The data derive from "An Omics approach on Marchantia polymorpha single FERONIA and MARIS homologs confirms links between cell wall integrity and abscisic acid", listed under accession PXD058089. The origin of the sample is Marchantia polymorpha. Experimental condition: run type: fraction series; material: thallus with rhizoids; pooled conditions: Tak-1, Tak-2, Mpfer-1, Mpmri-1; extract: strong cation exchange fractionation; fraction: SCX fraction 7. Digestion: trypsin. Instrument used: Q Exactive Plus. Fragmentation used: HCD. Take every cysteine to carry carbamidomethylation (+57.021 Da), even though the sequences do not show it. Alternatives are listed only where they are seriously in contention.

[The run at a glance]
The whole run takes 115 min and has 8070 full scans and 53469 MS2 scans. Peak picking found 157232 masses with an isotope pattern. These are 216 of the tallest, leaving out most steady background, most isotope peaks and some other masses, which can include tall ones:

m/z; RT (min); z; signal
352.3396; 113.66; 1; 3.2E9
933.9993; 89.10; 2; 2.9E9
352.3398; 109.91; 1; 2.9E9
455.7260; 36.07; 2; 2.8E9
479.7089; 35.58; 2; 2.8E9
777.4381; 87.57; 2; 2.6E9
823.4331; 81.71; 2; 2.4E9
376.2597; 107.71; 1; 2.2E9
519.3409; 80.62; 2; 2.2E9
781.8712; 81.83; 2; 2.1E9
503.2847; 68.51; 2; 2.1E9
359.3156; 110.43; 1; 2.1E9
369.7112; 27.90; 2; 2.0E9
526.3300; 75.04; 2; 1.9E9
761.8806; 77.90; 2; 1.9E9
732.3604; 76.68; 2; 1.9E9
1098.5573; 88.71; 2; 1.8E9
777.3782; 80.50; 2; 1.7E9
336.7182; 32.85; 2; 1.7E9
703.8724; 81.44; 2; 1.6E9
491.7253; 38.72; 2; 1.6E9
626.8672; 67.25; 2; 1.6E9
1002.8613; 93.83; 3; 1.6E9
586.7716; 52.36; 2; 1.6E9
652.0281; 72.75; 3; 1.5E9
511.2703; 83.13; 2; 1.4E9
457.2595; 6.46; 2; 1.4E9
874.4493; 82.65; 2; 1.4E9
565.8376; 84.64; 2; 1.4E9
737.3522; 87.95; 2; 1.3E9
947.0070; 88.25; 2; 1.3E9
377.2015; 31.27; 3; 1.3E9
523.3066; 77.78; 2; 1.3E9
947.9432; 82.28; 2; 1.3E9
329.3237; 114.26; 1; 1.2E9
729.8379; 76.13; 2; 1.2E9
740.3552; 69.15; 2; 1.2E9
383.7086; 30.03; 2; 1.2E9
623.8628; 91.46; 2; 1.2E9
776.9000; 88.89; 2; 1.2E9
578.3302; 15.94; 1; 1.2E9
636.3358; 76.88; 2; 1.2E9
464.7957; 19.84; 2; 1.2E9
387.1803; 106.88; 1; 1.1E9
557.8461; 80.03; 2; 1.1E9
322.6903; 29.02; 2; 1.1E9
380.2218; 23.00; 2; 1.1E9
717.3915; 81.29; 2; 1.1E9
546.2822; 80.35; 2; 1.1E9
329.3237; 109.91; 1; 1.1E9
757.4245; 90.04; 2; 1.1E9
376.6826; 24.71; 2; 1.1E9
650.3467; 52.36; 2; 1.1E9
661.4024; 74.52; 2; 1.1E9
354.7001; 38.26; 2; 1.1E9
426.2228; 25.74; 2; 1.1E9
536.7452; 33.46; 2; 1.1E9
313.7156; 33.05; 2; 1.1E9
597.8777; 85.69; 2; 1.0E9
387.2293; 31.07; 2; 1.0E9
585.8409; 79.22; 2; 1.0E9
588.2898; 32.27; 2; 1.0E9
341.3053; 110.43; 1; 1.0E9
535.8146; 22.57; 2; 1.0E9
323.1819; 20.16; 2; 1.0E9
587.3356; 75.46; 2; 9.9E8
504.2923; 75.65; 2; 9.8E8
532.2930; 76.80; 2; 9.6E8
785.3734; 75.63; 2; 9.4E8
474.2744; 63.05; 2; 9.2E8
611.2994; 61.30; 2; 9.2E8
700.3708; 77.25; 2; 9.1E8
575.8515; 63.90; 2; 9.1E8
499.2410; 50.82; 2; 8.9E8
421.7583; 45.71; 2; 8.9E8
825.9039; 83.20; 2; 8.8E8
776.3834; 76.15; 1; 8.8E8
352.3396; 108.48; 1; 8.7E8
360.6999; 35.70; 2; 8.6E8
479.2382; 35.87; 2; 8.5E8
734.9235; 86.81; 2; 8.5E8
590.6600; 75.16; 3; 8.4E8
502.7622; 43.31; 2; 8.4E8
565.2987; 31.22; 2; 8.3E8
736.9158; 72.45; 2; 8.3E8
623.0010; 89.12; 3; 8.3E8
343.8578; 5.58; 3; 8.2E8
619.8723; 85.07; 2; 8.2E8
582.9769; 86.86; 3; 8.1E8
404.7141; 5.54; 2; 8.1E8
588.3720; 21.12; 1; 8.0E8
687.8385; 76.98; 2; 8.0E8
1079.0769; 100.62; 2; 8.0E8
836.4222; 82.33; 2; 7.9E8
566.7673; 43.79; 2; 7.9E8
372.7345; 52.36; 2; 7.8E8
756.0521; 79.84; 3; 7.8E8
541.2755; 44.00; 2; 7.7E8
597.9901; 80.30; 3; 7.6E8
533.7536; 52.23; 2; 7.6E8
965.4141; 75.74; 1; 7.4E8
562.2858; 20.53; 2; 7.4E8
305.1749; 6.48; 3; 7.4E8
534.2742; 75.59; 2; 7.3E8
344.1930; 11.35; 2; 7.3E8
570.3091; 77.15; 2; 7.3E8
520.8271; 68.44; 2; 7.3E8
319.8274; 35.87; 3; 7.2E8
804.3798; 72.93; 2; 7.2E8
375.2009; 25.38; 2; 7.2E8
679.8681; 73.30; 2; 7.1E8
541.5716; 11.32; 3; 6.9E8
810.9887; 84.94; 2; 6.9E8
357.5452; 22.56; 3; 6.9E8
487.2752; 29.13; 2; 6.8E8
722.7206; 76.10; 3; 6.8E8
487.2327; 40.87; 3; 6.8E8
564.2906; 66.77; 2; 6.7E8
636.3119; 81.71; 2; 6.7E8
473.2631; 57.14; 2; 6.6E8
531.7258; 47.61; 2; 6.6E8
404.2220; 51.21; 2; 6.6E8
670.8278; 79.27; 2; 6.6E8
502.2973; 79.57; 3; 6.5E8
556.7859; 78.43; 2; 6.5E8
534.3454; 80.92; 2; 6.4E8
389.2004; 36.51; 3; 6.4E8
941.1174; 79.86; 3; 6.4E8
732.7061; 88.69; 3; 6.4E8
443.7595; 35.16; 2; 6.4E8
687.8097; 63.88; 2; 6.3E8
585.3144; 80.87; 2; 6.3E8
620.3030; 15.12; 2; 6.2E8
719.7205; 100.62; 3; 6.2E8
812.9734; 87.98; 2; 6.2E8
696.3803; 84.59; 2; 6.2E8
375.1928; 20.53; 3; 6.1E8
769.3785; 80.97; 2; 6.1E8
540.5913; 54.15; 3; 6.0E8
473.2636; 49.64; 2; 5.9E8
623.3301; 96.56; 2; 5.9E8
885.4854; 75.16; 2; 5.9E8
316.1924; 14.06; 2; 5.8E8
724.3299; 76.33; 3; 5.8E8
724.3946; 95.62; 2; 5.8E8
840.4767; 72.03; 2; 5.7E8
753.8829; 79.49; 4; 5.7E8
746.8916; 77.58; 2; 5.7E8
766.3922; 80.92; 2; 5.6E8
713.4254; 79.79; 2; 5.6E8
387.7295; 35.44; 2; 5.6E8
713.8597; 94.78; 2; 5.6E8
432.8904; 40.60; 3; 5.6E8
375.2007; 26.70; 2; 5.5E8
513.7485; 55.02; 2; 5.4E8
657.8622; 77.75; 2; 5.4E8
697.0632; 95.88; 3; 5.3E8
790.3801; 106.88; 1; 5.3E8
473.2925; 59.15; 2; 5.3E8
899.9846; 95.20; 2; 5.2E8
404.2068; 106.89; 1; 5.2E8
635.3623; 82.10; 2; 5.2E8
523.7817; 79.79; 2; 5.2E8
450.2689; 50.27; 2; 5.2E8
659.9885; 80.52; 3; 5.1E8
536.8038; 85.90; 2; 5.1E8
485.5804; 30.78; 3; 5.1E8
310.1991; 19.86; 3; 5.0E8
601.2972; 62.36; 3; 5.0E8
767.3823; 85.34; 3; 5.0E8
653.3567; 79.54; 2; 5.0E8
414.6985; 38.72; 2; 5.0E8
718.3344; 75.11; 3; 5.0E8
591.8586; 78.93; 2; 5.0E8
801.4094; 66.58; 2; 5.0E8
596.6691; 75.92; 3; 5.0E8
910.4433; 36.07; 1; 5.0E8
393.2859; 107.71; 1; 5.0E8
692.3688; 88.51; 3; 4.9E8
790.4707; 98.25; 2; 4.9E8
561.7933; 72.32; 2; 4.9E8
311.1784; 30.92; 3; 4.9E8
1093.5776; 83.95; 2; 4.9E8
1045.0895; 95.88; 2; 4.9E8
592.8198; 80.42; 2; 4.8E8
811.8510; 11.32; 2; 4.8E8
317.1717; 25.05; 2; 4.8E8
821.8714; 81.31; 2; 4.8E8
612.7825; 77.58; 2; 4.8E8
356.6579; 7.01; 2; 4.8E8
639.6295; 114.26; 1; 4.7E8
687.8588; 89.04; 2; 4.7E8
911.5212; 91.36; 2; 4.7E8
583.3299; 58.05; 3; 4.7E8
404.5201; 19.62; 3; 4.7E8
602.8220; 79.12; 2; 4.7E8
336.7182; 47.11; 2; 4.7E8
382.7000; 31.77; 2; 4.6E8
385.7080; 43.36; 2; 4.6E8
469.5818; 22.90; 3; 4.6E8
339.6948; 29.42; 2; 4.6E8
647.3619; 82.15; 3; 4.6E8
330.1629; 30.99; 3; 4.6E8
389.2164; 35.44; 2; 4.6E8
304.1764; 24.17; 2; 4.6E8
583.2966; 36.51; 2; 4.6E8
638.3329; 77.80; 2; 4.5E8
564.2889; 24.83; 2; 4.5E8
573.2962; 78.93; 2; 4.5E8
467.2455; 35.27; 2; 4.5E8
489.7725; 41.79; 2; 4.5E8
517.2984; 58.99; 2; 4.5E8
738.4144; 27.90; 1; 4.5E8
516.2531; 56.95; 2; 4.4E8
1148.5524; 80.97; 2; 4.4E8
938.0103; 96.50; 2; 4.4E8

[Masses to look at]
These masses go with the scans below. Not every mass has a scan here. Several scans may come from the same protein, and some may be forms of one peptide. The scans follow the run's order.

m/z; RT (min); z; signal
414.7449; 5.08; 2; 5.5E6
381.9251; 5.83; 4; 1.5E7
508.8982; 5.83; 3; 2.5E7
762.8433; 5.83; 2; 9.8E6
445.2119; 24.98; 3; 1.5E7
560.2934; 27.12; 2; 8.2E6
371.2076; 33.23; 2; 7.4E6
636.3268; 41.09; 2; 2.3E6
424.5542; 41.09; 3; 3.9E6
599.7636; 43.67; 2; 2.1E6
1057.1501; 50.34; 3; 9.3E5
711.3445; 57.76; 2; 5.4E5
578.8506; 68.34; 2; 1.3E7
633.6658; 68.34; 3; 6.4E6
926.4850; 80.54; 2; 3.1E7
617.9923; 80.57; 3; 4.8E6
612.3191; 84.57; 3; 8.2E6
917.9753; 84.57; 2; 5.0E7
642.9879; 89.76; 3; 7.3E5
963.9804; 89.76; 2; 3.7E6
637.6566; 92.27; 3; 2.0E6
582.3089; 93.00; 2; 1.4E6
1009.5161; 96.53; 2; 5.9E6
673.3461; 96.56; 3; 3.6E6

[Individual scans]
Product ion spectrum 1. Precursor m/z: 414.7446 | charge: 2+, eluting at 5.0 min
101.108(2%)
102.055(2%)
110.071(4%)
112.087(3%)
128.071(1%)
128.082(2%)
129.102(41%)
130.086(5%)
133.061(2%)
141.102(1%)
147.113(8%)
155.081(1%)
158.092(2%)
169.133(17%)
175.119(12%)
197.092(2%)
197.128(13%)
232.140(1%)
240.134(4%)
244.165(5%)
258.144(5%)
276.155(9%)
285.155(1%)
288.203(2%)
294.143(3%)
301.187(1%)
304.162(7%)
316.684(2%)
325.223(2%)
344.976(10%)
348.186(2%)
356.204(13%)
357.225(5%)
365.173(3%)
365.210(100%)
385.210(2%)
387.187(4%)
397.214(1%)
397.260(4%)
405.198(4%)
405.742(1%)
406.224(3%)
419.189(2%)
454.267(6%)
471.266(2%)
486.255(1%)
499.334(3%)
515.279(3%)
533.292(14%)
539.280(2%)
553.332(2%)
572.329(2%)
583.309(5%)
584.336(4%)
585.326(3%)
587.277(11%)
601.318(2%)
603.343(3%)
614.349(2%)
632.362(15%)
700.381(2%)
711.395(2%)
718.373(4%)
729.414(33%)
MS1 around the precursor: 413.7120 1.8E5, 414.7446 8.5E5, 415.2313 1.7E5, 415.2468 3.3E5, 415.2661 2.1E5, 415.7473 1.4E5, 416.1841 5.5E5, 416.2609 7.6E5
Peak annotations:
imm(K) 101.108
imm(E) 102.055
y1-H2O 129.102
y1-NH3 130.086
y1 147.113
a2 169.133
b2 197.128
y2-H2O 258.144
y2 276.155
y5++ 316.684
int(PVK) 325.223
y6-H2O++ 356.204
y6++ 365.210
y3-H2O 387.187
y3 405.198
prec-H2O++ 405.742
int(PVKE) 454.267
int(VKEE) 486.255
y4-H2O 515.279
y4 533.292
b5 553.332
int(PVKEE) 583.309
y5-H2O 614.349
y5 632.362
y6 729.414
Peptide: VPVKEEK (99%)

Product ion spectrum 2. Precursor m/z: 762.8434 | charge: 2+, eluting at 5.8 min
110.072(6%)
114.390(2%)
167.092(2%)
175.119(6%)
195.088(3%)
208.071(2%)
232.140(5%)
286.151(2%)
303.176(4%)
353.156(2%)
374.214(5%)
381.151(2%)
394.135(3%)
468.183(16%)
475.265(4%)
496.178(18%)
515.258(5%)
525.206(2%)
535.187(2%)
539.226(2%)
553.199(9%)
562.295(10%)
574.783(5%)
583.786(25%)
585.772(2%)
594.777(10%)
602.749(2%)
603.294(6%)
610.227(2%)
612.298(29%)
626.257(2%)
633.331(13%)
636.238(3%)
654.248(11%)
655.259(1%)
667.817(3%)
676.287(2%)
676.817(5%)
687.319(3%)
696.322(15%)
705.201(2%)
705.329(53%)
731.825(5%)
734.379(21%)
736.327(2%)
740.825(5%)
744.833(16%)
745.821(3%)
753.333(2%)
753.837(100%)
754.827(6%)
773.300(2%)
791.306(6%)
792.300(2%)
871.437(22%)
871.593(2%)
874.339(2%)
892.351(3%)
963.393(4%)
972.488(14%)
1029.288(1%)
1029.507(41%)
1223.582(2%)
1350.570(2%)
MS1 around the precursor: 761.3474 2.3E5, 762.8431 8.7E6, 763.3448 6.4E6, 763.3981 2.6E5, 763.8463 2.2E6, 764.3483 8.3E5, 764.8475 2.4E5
Peak annotations:
imm(H) 110.072
int(GH-CO) 167.092
y1 175.119
int(GH) 195.088
y2 232.140
y3-NH3 286.151
y3 303.176
int(GHGT) 353.156
y4 374.214
int(GEGH) 381.151
a5 468.183
y5 475.265
b5 496.178
y11++ 515.258
a6 525.206
b6-H2O 535.187
b6 553.199
y6 562.295
y12-H2O++ 574.783
y12++ 583.786
b13-H2O++ 602.749
y13-H2O++ 603.294
y13++ 612.298
a7 626.257
y7 633.331
b7-H2O 636.238
b7 654.248
y14-H2O++ 667.817
y14++ 676.817
y15-H2O++ 696.322
y15++ 705.329
y8 734.379
prec-H2O++ 753.837
b8-H2O 773.300
b8 791.306
y9 871.437
b9-H2O 874.339
b9 892.351
b10 963.393
y10 972.488
y11 1029.507
y13 1223.582
b15 1350.570
Peptide: DGEGHGTHTASTAAGR (99%)

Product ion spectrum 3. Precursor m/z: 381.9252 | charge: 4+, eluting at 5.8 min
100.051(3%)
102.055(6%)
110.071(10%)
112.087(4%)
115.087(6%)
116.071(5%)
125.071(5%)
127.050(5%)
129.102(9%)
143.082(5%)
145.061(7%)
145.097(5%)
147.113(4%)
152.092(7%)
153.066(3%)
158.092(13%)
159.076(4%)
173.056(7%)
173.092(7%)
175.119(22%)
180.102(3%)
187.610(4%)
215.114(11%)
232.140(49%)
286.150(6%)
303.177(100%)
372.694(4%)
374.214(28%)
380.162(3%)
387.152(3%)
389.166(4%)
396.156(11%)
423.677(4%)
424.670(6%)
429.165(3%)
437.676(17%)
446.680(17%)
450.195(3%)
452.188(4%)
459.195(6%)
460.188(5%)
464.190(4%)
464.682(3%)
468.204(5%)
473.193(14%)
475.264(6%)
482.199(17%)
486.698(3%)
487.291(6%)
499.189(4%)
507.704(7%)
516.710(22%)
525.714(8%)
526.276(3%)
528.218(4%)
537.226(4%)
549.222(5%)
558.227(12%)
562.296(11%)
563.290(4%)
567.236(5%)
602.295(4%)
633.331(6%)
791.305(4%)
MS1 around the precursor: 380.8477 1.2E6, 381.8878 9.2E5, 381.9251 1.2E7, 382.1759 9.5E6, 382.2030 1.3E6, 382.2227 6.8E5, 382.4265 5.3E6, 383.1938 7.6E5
Same neutral mass as scan 2, in a different charge state and at about the same time. Shared peaks include scan 2's b8, y1, y2, y3, y4, y5, y6 and y7.
Peak annotations:
imm(E) 102.055
imm(H) 110.071
imm(R-NH3) 112.087
int(AA-CO) 115.087
int(AA) 143.082
a2 145.061
int(TA-CO) 145.097
y3++ 152.092
y1-NH3 158.092
int(GT) 159.076
b2 173.056
int(TA) 173.092
y1 175.119
y4++ 187.610
y2-NH3 215.114
y2 232.140
y3-NH3 286.150
y3 303.177
y4 374.214
b8-H2O++ 387.152
b8++ 396.156
b9-H2O++ 437.676
b9++ 446.680
b10-H2O++ 473.193
y5 475.264
b10++ 482.199
b11-H2O++ 516.710
b11++ 525.714
y6 562.296
b12-H2O++ 567.236
y7 633.331
b8 791.305
Peptide: DGEGHGTHTASTAAGR (99%)

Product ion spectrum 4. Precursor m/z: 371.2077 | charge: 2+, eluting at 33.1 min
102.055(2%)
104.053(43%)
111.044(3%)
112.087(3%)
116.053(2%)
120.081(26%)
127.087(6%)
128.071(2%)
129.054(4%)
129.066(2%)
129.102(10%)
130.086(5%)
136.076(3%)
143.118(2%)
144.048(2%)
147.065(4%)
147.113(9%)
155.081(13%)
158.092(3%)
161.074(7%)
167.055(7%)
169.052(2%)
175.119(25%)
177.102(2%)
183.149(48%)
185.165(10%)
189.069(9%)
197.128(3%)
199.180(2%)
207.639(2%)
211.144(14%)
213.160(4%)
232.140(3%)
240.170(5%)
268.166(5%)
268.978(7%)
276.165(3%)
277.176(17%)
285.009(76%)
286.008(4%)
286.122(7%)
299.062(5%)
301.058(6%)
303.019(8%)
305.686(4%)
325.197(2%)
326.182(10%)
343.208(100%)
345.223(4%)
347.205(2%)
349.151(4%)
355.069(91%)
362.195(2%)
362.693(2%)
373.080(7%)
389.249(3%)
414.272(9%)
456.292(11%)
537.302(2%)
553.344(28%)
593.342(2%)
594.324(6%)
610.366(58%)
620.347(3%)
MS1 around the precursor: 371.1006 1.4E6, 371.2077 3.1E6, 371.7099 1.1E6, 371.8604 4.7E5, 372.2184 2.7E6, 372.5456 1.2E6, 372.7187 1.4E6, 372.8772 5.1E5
Peak annotations:
imm(M) 104.053
imm(R-NH3) 112.087
int(GP-CO) 127.087
int(GP) 155.081
y1-NH3 158.092
a2 161.074
y1 175.119
int(PI-CO) 183.149
b2 189.069
int(PI) 211.144
int(GPI) 268.166
y5++ 277.176
b3 286.122
y6++ 305.686
y3-H2O 325.197
y3-NH3 326.182
y3 343.208
prec-NH3++ 362.693
y4 456.292
y5 553.344
y6-NH3 593.342
y6 610.366
Peptide: MGPIPAR (99%)

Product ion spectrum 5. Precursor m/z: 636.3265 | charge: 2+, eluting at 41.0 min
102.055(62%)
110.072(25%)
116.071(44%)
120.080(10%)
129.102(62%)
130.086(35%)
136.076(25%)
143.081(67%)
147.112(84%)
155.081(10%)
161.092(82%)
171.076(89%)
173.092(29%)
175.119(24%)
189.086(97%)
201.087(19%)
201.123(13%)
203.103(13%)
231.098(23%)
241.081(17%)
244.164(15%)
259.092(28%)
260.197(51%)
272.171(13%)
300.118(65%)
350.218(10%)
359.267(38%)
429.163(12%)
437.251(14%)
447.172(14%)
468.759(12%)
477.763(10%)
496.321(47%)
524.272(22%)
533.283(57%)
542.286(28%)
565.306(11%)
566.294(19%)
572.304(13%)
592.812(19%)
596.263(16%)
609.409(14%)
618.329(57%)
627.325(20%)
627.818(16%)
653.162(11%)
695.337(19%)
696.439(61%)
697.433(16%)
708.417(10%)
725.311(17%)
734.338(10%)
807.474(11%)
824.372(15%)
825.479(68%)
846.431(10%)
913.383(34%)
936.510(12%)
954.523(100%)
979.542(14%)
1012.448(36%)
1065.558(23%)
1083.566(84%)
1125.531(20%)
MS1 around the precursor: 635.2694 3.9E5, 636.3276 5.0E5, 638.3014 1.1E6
Peak annotations:
imm(E) 102.055
imm(H) 110.072
y1-H2O 129.102
y1-NH3 130.086
y1 147.112
a2 161.092
b2-H2O 171.076
b2 189.086
int(SL) 201.123
int(TE-CO) 203.103
int(TE) 231.098
int(EE-H2O) 241.081
int(EE) 259.092
y2 260.197
b3-H2O 300.118
int(LHV) 350.218
y3 359.267
b4-H2O 429.163
int(SLHV) 437.251
b4 447.172
y8-H2O++ 468.759
y8++ 477.763
y4 496.321
y9-H2O++ 533.283
y9++ 542.286
y10++ 592.812
y5 609.409
prec-H2O++ 627.325
prec-NH3++ 627.818
y6 696.439
y7-H2O 807.474
y7 825.479
b8 913.383
y8-H2O 936.510
y8 954.523
b9 1012.448
y9-H2O 1065.558
y9 1083.566
b10 1125.531
Peptide: STEEESLHVLK (99%)

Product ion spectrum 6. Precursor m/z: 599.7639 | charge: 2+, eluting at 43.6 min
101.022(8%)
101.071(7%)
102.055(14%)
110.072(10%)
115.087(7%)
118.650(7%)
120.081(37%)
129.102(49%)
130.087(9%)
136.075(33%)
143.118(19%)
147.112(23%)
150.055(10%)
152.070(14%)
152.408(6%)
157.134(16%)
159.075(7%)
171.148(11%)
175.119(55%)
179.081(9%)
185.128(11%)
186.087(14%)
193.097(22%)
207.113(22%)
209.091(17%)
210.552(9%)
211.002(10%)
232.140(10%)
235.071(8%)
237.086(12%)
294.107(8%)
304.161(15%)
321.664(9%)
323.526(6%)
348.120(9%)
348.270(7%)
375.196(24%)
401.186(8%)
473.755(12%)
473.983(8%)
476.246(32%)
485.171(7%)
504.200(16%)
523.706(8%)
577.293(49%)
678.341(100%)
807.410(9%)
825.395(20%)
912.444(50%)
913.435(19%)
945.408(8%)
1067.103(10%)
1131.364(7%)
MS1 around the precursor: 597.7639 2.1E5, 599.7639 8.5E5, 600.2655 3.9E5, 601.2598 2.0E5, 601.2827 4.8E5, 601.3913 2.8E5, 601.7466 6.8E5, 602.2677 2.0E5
Peak annotations:
imm(E) 102.055
y1 175.119
y2 304.161
y3 375.196
y4 476.246
y5 577.293
Peptide: TLCCSTTAER (80%)

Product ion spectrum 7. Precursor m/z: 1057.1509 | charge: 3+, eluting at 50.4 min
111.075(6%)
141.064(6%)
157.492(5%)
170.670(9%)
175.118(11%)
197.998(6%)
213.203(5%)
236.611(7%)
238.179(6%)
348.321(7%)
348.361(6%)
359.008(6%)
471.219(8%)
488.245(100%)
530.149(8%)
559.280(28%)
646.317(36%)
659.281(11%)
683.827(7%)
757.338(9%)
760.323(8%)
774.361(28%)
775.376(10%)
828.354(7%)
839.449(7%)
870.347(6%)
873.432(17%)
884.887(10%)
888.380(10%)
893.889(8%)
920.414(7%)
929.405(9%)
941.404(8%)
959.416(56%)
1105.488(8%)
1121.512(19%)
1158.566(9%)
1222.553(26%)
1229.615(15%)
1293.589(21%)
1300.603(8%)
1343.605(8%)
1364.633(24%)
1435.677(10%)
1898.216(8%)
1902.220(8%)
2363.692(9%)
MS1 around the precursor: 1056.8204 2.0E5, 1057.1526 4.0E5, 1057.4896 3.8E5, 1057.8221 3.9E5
Peak annotations:
y1 175.118
y4-NH3 471.219
y4 488.245
y5 559.280
y6 646.317
b6 659.281
y7-NH3 757.338
b7 760.323
y7 774.361
y8 873.432
b8 888.380
b18-H2O++ 893.889
b19-H2O++ 929.405
b9-H2O 941.404
b9 959.416
y22++ 1105.488
y10 1121.512
y11-CH4SO 1158.566
y11 1222.553
y12 1293.589
y13 1364.633
y14 1435.677
Peptide: FSHDTATQAPTETTGSTAAATTM[Oxidation]VQSAPSER at M+1 (99%)

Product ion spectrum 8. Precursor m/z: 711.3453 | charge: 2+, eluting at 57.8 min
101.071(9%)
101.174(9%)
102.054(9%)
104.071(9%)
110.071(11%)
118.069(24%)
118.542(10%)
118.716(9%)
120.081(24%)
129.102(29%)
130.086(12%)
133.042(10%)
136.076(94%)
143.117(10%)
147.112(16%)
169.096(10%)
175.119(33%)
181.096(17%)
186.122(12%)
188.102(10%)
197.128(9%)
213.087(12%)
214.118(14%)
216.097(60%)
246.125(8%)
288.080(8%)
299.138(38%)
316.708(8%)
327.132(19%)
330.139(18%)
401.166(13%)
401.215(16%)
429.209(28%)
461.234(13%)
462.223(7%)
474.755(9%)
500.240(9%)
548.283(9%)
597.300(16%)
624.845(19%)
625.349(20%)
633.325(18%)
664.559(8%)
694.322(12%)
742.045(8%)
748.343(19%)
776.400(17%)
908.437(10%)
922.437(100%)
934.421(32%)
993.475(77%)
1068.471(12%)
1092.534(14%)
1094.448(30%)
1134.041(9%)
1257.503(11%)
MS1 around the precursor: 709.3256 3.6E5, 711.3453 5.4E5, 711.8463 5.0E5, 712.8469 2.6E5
Peak annotations:
imm(E) 102.054
imm(F) 120.081
imm(Y) 136.076
int(AP) 169.096
y1 175.119
int(NV-CO) 186.122
a2 188.102
int(NV) 214.118
b2 216.097
b3 330.139
y3 401.215
b4 429.209
b5 500.240
y4 548.283
b6 597.300
b7-NH3 694.322
y7 922.437
y8 993.475
y9 1092.534
Peptide: NTNVAPNYFPER (99%)

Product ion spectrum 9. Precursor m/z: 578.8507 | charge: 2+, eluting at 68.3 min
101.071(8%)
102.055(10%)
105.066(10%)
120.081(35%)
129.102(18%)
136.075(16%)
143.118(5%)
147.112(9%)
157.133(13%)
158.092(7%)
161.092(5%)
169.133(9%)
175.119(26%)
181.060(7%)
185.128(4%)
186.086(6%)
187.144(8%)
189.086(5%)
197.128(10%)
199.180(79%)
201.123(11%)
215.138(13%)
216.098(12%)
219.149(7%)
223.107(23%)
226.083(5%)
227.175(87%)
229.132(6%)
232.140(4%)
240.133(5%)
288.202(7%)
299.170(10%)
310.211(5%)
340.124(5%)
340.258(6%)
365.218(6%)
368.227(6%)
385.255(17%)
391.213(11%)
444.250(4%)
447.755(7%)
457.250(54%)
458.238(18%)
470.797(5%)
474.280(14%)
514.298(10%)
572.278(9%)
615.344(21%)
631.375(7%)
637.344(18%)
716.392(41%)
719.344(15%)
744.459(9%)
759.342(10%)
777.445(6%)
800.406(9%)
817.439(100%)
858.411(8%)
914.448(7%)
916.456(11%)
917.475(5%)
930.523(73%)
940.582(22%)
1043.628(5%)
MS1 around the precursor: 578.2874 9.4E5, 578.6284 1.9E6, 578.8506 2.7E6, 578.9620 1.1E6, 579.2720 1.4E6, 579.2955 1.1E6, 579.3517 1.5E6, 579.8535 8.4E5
Peak annotations:
imm(E) 102.055
y1-NH3 158.092
y1 175.119
int(IT-CO) 187.144
int(IT-H2O) 197.128
a2 199.180
int(IT) 215.138
b2 227.175
y2 288.202
y5-H2O++ 299.170
b3 340.258
y3-NH3 368.227
y3 385.255
y8-NH3++ 457.250
y4 514.298
y5 615.344
y6 716.392
y7-NH3 800.406
y7 817.439
y8 930.523
Peptide: LLITTTEPIR (99%)
Probably mixed in: TSEEKIEVVFDPQGR, 3+, precursor 578.63. Ions: b2 189.086, y2 232.140, y5 572.278, y6 719.344, b8 916.456, y8 917.475

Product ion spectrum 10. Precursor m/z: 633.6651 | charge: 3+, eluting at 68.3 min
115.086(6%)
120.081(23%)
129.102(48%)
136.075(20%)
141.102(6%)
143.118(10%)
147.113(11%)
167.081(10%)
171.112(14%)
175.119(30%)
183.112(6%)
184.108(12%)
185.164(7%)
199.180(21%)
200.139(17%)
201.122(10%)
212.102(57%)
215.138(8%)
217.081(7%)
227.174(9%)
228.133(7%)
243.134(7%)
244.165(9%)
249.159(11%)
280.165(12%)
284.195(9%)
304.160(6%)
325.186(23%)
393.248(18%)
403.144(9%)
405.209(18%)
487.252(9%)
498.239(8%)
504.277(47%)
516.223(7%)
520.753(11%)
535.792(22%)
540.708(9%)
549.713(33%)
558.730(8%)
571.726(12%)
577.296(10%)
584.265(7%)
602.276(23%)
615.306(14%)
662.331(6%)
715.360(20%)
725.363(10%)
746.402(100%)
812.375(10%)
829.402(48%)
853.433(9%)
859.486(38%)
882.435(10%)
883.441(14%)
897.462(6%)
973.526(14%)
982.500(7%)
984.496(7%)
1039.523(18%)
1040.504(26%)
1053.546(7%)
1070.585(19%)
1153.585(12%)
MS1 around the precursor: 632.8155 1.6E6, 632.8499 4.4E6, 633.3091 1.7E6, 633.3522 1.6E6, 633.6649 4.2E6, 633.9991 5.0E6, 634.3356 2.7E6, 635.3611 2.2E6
Peak annotations:
y1 175.119
b2-NH3 183.112
int(NP-CO) 184.108
int(LI-CO) 199.180
b2 200.139
int(VT) 201.122
int(NP) 212.102
int(IE-CO) 215.138
int(SE) 217.081
int(LI) 227.174
int(IN) 228.133
int(IE) 243.134
y2 304.160
int(INP) 325.186
int(SEAD) 403.144
y3 405.209
b5 487.252
y4 504.277
b10++ 520.753
y9++ 535.792
b11++ 577.296
b6-H2O 584.265
b6 602.276
y5-H2O 615.306
b7 715.360
y6 746.402
b8-NH3 812.375
b8 829.402
y7 859.486
y8 973.526
b10 1040.504
y9-NH3 1053.546
y9 1070.585
b11 1153.585
Peptide: AKSEADINPNLIEVTER (99%)

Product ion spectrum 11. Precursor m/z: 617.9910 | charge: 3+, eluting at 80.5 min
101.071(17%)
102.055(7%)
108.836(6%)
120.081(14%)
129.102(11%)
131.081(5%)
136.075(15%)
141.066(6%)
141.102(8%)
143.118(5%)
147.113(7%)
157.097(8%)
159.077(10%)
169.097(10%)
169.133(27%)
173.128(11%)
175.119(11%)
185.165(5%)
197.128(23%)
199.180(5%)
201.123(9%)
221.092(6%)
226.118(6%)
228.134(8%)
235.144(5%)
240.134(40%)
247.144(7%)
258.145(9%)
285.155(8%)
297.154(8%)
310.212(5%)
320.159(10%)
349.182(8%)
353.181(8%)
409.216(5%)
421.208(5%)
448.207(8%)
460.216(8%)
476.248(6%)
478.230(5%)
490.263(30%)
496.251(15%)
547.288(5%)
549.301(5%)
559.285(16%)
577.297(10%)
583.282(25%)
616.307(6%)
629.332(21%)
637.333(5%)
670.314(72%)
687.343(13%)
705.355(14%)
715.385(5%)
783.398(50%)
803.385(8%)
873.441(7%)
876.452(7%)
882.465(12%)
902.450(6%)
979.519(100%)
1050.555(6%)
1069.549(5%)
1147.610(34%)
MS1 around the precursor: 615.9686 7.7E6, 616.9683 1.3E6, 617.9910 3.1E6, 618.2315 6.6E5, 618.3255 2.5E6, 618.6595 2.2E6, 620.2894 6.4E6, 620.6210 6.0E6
Peak annotations:
imm(Q) 101.071
imm(F) 120.081
int(GV-CO) 129.102
a2 131.081
imm(Y) 136.075
b2-H2O 141.066
int(PA-CO) 141.102
int(GV) 157.097
b2 159.077
int(PA) 169.097
int(PV-CO) 169.133
int(TV-CO) 173.128
y1 175.119
int(PV) 197.128
int(TV) 201.123
int(YG) 221.092
int(QP) 226.118
int(VQ) 228.134
b3-H2O 240.134
b3 258.145
int(GVQ) 285.155
int(QPA) 297.154
int(PVI) 310.212
int(VYG) 320.159
y3 349.182
b4 421.208
b5-H2O 460.216
b5 478.230
y9++ 490.263
y4 496.251
a6 549.301
b6-H2O 559.285
b6 577.297
y5 583.282
y12-H2O++ 629.332
y6 670.314
b7-H2O 687.343
b7 705.355
y7 783.398
b9 873.441
y8 882.465
y9 979.519
y10 1050.555
y11 1147.610
Peptide: GTVYGVQPAPVISSFSSR (99%)

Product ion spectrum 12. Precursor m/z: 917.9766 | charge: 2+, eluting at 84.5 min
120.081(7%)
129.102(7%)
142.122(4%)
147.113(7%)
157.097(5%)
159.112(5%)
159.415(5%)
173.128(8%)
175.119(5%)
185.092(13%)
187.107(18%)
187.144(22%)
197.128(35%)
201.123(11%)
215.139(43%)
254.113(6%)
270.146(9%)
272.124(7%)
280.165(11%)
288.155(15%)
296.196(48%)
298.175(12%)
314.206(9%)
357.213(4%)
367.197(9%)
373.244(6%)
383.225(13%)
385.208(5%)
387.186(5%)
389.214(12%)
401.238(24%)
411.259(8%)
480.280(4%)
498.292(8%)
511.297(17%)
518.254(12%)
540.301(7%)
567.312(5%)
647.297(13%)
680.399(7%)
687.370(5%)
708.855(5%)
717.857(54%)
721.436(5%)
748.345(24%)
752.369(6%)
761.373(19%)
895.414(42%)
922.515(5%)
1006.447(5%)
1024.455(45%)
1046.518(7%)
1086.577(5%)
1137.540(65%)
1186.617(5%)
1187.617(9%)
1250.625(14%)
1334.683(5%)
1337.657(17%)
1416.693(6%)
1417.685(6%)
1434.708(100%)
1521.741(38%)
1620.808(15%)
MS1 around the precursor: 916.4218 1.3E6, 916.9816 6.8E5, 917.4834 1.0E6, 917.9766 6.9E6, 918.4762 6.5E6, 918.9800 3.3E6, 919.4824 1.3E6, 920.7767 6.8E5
Peak annotations:
imm(F) 120.081
y1-H2O 129.102
y1 147.113
int(SP-CO) 157.097
int(VS-CO) 159.112
int(TV-CO) 173.128
int(SP) 185.092
int(VS) 187.107
a2 187.144
b2-H2O 197.128
int(TV) 201.123
b2 215.139
int(SPS-H2O) 254.113
int(TVS-H2O) 270.146
int(SPS) 272.124
int(PSI-H2O) 280.165
int(TVS) 288.155
b3-H2O 296.196
int(PSI) 298.175
b3 314.206
a4 373.244
b4-H2O 383.225
int(TVSP) 385.208
y3 389.214
b4 401.238
int(PSIL) 411.259
b5-H2O 480.280
b5 498.292
y4 518.254
int(PSILE) 540.301
b6-H2O 567.312
y5 647.297
b7-H2O 680.399
int(PSILEF) 687.370
y12-H2O++ 708.855
y12++ 717.857
y6 748.345
y13-H2O++ 752.369
y13++ 761.373
y7 895.414
b9-H2O 922.515
y8-H2O 1006.447
y8 1024.455
y9 1137.540
y10 1250.625
y11 1337.657
y12-H2O 1416.693
y12-NH3 1417.685
y12 1434.708
y13 1521.741
y14 1620.808
Peptide: ITVSPSILEFTEENQK (99%)

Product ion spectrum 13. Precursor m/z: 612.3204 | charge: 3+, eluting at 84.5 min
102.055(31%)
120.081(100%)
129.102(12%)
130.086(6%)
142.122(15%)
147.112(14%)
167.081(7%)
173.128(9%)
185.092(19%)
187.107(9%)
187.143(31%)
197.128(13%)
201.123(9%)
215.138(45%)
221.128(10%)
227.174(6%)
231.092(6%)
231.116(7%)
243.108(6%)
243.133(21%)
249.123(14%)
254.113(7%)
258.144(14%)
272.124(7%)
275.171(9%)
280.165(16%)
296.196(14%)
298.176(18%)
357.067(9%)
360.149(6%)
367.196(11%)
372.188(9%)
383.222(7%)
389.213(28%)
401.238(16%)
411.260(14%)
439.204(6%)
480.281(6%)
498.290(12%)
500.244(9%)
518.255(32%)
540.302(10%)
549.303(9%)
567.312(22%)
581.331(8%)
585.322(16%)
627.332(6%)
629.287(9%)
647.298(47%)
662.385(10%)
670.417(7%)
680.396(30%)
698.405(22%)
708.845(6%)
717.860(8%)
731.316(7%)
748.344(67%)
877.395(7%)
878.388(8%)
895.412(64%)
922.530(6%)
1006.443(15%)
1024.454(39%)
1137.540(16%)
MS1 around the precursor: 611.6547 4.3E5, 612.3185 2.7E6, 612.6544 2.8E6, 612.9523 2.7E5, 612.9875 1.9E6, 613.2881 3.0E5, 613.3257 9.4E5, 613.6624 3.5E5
The same neutral mass as scan 12, at another charge and at about the same time. Recurring here: that scan's y3, y4, y5, y6, y7, y8, y9 and y12++.
Peak annotations:
imm(E) 102.055
imm(F) 120.081
y1-H2O 129.102
y1-NH3 130.086
y1 147.112
int(SP-H2O) 167.081
int(TV-CO) 173.128
int(SP) 185.092
int(VS) 187.107
a2 187.143
b2-H2O 197.128
int(TV) 201.123
b2 215.138
int(FT-CO) 221.128
int(IL) 227.174
int(NQ) 243.108
int(LE) 243.133
int(FT) 249.123
int(SPS-H2O) 254.113
y2-NH3 258.144
int(SPS) 272.124
y2 275.171
int(PSI-H2O) 280.165
b3-H2O 296.196
int(PSI) 298.176
y3-NH3 372.188
y3 389.213
b4 401.238
int(PSIL) 411.260
y7-H2O++ 439.204
b5-H2O 480.281
b5 498.290
y4-H2O 500.244
y4 518.255
int(PSILE) 540.302
b6-H2O 567.312
b6 585.322
y5-H2O 629.287
y5 647.298
b7-H2O 680.396
b7 698.405
y12-H2O++ 708.845
y12++ 717.860
y6-NH3 731.316
y6 748.344
y7-H2O 877.395
y7-NH3 878.388
y7 895.412
b9-H2O 922.530
y8-H2O 1006.443
y8 1024.454
y9 1137.540
Peptide: ITVSPSILEFTEENQK (99%)

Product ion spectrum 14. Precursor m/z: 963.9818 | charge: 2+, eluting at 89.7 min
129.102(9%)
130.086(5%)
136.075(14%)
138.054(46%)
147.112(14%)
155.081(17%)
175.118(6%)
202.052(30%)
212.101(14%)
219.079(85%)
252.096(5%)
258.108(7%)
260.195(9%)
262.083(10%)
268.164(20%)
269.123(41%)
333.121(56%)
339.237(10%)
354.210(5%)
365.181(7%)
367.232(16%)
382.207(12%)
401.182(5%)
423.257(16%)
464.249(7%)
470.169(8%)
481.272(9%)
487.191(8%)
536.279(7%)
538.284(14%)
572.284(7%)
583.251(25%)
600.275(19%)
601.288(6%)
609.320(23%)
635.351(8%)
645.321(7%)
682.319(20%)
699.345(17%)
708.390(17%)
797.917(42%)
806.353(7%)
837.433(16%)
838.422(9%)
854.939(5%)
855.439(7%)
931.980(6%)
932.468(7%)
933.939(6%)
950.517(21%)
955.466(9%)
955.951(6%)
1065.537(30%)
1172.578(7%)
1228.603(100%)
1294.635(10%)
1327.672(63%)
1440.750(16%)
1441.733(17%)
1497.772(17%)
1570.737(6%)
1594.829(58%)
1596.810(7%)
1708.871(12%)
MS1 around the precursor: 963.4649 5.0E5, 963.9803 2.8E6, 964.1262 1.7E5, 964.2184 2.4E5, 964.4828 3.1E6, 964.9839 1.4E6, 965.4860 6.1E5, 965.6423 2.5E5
Peak annotations:
y1-H2O 129.102
y1-NH3 130.086
imm(Y) 136.075
y1 147.112
b2-CH4SO 155.081
int(NP) 212.101
b2 219.079
y2 260.195
int(M[Oxidation]N) 262.083
int(PGL) 268.164
b3-CH4SO 269.123
b3 333.121
int(PGLV) 367.232
int(NPGL) 382.207
y3 423.257
b5-NH3 470.169
b5 487.191
b6-CH4SO 536.279
y4 538.284
a6 572.284
b6-NH3 583.251
b6 600.275
y5 609.320
b7-CH4SO 635.351
int(PGLVYD) 645.321
b7-NH3 682.319
b7 699.345
y6 708.390
y14++ 797.917
y7 837.433
y15++ 854.939
y15++ 13C 855.439
prec-CH4SO++ 931.980
y8 950.517
prec-NH3++ 955.466
y9 1065.537
y10 1228.603
y11 1327.672
y12 1440.750
y13 1497.772
y14 1594.829
y15 1708.871
Peptide: AM[Oxidation]NPGLVYDLEVADYIK (99%)

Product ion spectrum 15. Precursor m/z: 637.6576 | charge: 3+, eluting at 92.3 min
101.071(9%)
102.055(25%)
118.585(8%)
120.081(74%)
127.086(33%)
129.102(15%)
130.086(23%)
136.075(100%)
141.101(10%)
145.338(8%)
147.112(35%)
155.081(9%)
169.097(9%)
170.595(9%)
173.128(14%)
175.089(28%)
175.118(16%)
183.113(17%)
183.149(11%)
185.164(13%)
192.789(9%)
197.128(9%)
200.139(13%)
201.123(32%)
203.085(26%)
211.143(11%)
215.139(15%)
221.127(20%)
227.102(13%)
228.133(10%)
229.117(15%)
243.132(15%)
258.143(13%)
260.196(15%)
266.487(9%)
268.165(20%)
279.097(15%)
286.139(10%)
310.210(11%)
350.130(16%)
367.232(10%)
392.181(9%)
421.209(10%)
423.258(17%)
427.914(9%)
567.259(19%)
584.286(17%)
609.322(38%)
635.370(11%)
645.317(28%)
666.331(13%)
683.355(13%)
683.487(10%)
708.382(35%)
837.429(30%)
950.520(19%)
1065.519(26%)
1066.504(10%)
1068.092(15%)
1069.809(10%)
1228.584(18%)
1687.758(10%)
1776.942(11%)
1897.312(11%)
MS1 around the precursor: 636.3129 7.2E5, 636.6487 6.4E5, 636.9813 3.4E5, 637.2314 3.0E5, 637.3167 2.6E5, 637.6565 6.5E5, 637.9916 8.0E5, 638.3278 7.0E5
Against scan 14, this peptide measures about 16.00 Da lighter. The peaks in common include scan 14's y1, y2, y3, y5, y6, y7 and y8. Shifted by that mass: that scan's b2 to 203.085, b6 to 584.286, b7 to 683.355.
Peak annotations:
imm(E) 102.055
y1-H2O 129.102
y1-NH3 130.086
imm(Y) 136.075
y1 147.112
a2 175.089
b2 203.085
y2 260.196
int(PGL) 268.165
int(VAD) 286.139
int(ADY) 350.130
int(PGLV) 367.232
int(YDL) 392.181
y3 423.258
b6-NH3 567.259
b6 584.286
y5 609.322
int(PGLVYD) 645.317
b7-NH3 666.331
b7 683.355
y6 708.382
y7 837.429
y8 950.520
Peptide: AMNPGLVYDLEVADYIK (99%)

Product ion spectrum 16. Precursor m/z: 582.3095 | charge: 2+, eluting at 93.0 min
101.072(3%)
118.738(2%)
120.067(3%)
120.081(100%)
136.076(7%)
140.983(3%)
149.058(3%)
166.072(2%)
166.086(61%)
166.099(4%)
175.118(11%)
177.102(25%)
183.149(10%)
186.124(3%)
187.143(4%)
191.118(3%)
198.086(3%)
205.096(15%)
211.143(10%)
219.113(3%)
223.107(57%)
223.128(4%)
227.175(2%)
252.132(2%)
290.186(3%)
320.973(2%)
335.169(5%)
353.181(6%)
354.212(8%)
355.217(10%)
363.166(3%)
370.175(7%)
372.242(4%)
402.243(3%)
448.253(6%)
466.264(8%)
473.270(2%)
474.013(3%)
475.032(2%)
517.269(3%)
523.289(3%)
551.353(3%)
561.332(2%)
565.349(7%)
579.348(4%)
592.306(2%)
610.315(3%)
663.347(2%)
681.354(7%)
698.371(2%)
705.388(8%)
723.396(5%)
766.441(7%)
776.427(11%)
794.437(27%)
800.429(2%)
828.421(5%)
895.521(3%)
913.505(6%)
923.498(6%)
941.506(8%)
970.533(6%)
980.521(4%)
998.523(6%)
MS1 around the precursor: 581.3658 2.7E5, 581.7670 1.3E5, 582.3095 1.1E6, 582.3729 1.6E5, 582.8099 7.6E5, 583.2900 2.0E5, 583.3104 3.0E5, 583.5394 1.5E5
Peak annotations:
imm(F) 120.081
y1 166.086
a2 183.149
int(AF-CO) 191.118
y2-H2O 205.096
b2 211.143
int(AF) 219.113
y2 223.107
int(PPG) 252.132
b3-H2O 290.186
int(PPGT) 353.181
int(GSAF) 363.166
y3 370.175
b5-H2O 448.253
b5 466.264
int(PPGTIG) 523.289
a6 551.353
b6-H2O 561.332
b6 579.348
b8-H2O 705.388
b8 723.396
a9 766.441
b9-H2O 776.427
b9 794.437
a10 913.505
b10-H2O 923.498
b10 941.506
a11 970.533
b11-H2O 980.521
b11 998.523
Peptide: LPPGTIGSAFGF (99%)

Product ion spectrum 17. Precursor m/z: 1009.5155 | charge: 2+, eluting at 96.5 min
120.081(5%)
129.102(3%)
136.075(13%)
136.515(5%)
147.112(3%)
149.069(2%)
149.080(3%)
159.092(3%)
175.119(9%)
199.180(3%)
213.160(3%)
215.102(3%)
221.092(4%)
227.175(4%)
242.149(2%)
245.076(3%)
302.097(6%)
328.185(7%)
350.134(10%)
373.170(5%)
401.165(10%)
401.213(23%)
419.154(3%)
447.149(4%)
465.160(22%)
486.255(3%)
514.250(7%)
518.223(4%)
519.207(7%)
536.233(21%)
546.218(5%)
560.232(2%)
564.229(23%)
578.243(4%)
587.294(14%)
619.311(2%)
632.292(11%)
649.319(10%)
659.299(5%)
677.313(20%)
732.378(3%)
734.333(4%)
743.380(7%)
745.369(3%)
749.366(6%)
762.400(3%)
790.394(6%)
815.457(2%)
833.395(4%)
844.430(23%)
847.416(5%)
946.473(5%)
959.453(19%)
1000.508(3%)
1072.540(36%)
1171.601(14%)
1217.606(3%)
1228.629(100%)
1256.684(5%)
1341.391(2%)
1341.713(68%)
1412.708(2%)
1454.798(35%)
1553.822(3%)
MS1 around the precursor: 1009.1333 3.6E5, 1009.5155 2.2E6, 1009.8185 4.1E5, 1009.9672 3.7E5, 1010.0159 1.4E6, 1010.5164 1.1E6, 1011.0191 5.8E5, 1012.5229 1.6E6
Peak annotations:
imm(Y) 136.075
imm(W) 159.092
y1 175.119
int(II-CO) 199.180
int(VI) 213.160
int(DV) 215.102
b2 221.092
int(II) 227.175
int(ED) 245.076
int(GED) 302.097
int(DVI) 328.185
b3 350.134
int(DTGV) 373.170
int(GEDV) 401.165
y3 401.213
b4-H2O 447.149
b4 465.160
a5 536.233
b5-H2O 546.218
b5 564.229
y4 587.294
a6 649.319
b6-H2O 659.299
b6 677.313
y6 743.380
a7 762.400
b7 790.394
y7 844.430
b8 847.416
y8 959.453
prec-H2O++ 1000.508
y9 1072.540
y10 1171.601
y11 1228.629
y12 1341.713
y13 1454.798
Peptide: YGEDVIIGVLDTGVWPER (99%)

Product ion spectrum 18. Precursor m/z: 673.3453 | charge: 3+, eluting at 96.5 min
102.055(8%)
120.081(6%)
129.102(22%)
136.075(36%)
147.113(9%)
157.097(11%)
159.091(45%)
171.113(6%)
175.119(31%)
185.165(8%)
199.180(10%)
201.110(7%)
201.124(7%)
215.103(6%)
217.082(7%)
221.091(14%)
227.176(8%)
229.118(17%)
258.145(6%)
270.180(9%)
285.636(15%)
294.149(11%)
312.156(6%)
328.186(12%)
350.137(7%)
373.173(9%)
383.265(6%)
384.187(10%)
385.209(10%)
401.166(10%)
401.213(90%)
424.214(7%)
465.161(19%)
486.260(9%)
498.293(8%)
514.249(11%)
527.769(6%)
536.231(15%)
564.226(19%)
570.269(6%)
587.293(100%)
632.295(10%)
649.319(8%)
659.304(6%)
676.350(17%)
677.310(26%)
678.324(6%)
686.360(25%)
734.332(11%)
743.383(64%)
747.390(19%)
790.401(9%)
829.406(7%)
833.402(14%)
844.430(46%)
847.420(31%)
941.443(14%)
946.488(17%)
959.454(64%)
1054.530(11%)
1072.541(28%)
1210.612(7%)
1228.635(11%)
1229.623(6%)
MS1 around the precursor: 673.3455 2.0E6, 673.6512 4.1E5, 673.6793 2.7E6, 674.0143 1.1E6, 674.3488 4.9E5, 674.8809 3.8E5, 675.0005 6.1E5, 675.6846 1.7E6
The same neutral mass as scan 17, at another charge and at about the same time. Recurring here: that scan's y1, y3, y4, y6, y7, y8, y9 and y11.
Peak annotations:
imm(E) 102.055
int(GV-CO) 129.102
imm(Y) 136.075
int(GV) 157.097
imm(W) 159.091
int(IG) 171.113
y1 175.119
int(II-CO) 199.180
y3++ 201.110
int(LD-CO) 201.124
int(DV) 215.103
int(DT) 217.082
b2 221.091
int(II) 227.176
int(LD) 229.118
int(TGV) 258.145
int(IGV) 270.180
y4-NH3++ 285.636
y4++ 294.149
int(DVI) 328.186
b3 350.137
int(DTGV) 373.173
int(VIIG) 383.265
y3-NH3 384.187
int(GVLD) 385.209
int(GEDV) 401.166
y3 401.213
b4 465.161
y9-H2O++ 527.769
a5 536.231
b5 564.226
y4-NH3 570.269
y4 587.293
a6 649.319
b6-H2O 659.304
b6 677.310
y5 686.360
y6 743.383
b7 790.401
b8-H2O 829.406
y7 844.430
b8 847.420
y8-H2O 941.443
b9 946.488
y8 959.454
y9-H2O 1054.530
y9 1072.541
y11-H2O 1210.612
y11 1228.635
Peptide: YGEDVIIGVLDTGVWPER (99%)

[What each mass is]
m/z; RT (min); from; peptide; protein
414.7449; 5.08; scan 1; VPVKEEK; Uncharacterized protein (A0A176WE89)
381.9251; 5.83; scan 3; DGEGHGTHTASTAAGR; Subtilisin-like protease (A0AAF6BFT9)
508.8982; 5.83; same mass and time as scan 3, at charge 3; DGEGHGTHTASTAAGR; Subtilisin-like protease (A0AAF6BFT9)
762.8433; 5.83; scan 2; DGEGHGTHTASTAAGR; Subtilisin-like protease (A0AAF6BFT9)
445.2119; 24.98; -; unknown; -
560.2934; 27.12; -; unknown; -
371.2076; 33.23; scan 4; MGPIPAR; Subtilisin-like protease (A0AAF6BFT9)
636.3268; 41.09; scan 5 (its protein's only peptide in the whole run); STEEESLHVLK; Methyltransferase small domain-containing protein (A0A176VW92) (rests on one peptide)
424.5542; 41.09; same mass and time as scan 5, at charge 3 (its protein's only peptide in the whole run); STEEESLHVLK; Methyltransferase small domain-containing protein (A0A176VW92) (rests on one peptide)
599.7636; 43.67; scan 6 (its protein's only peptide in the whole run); TLCCSTTAER (uncertain); OBG-type G domain-containing protein (A0A176WB12), if the peptide is right (rests on one peptide)
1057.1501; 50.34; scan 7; FSHDTATQAPTETTGSTAAATTM[Oxidation]VQSAPSER at M+1; Uncharacterized protein (A0A176WE89)
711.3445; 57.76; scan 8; NTNVAPNYFPER; Malectin-like domain-containing protein (A0A176WG82)
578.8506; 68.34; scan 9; LLITTTEPIR; Malectin-like domain-containing protein (A0A176WG82)
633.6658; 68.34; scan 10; AKSEADINPNLIEVTER; Uncharacterized protein (A0A176WE89)
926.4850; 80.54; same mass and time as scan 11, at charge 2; GTVYGVQPAPVISSFSSR; Subtilisin-like protease (A0AAF6BFT9)
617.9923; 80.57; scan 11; GTVYGVQPAPVISSFSSR; Subtilisin-like protease (A0AAF6BFT9)
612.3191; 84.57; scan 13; ITVSPSILEFTEENQK; Subtilisin-like protease (A0AAF6BFT9)
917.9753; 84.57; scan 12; ITVSPSILEFTEENQK; Subtilisin-like protease (A0AAF6BFT9)
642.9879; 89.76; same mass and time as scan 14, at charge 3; AM[Oxidation]NPGLVYDLEVADYIK; Subtilisin-like protease (A0AAF6BFT9)
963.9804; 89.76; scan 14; AM[Oxidation]NPGLVYDLEVADYIK; Subtilisin-like protease (A0AAF6BFT9)
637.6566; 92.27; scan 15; AMNPGLVYDLEVADYIK; Subtilisin-like protease (A0AAF6BFT9)
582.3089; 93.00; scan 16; LPPGTIGSAFGF; Subtilisin-like protease (A0AAF6BFT9)
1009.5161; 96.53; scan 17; YGEDVIIGVLDTGVWPER; Subtilisin-like protease (A0AAF6BFT9)
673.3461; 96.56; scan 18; YGEDVIIGVLDTGVWPER; Subtilisin-like protease (A0AAF6BFT9)

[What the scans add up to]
- Scans 1, 7 and 10: 3 peptides of Uncharacterized protein (AXG93_2018s1200, A0A176WE89). These scans cover residues 53-83 and 378-401 of its 698 residues.
- Scans 2, 3, 4, 11, 12, 13, 14, 15, 16, 17 and 18: 7 peptides of Subtilisin-like protease (Mp_5g07150, A0AAF6BFT9). These scans cover residues 154-171, 179-185, 233-248, 504-521, 638-654, 735-750 and 764-775 of its 801 residues.
- Scans 8 and 9: 2 peptides of Malectin-like domain-containing protein (AXG93_1962s1620, A0A176WG82). These scans cover residues 278-299 of its 673 residues.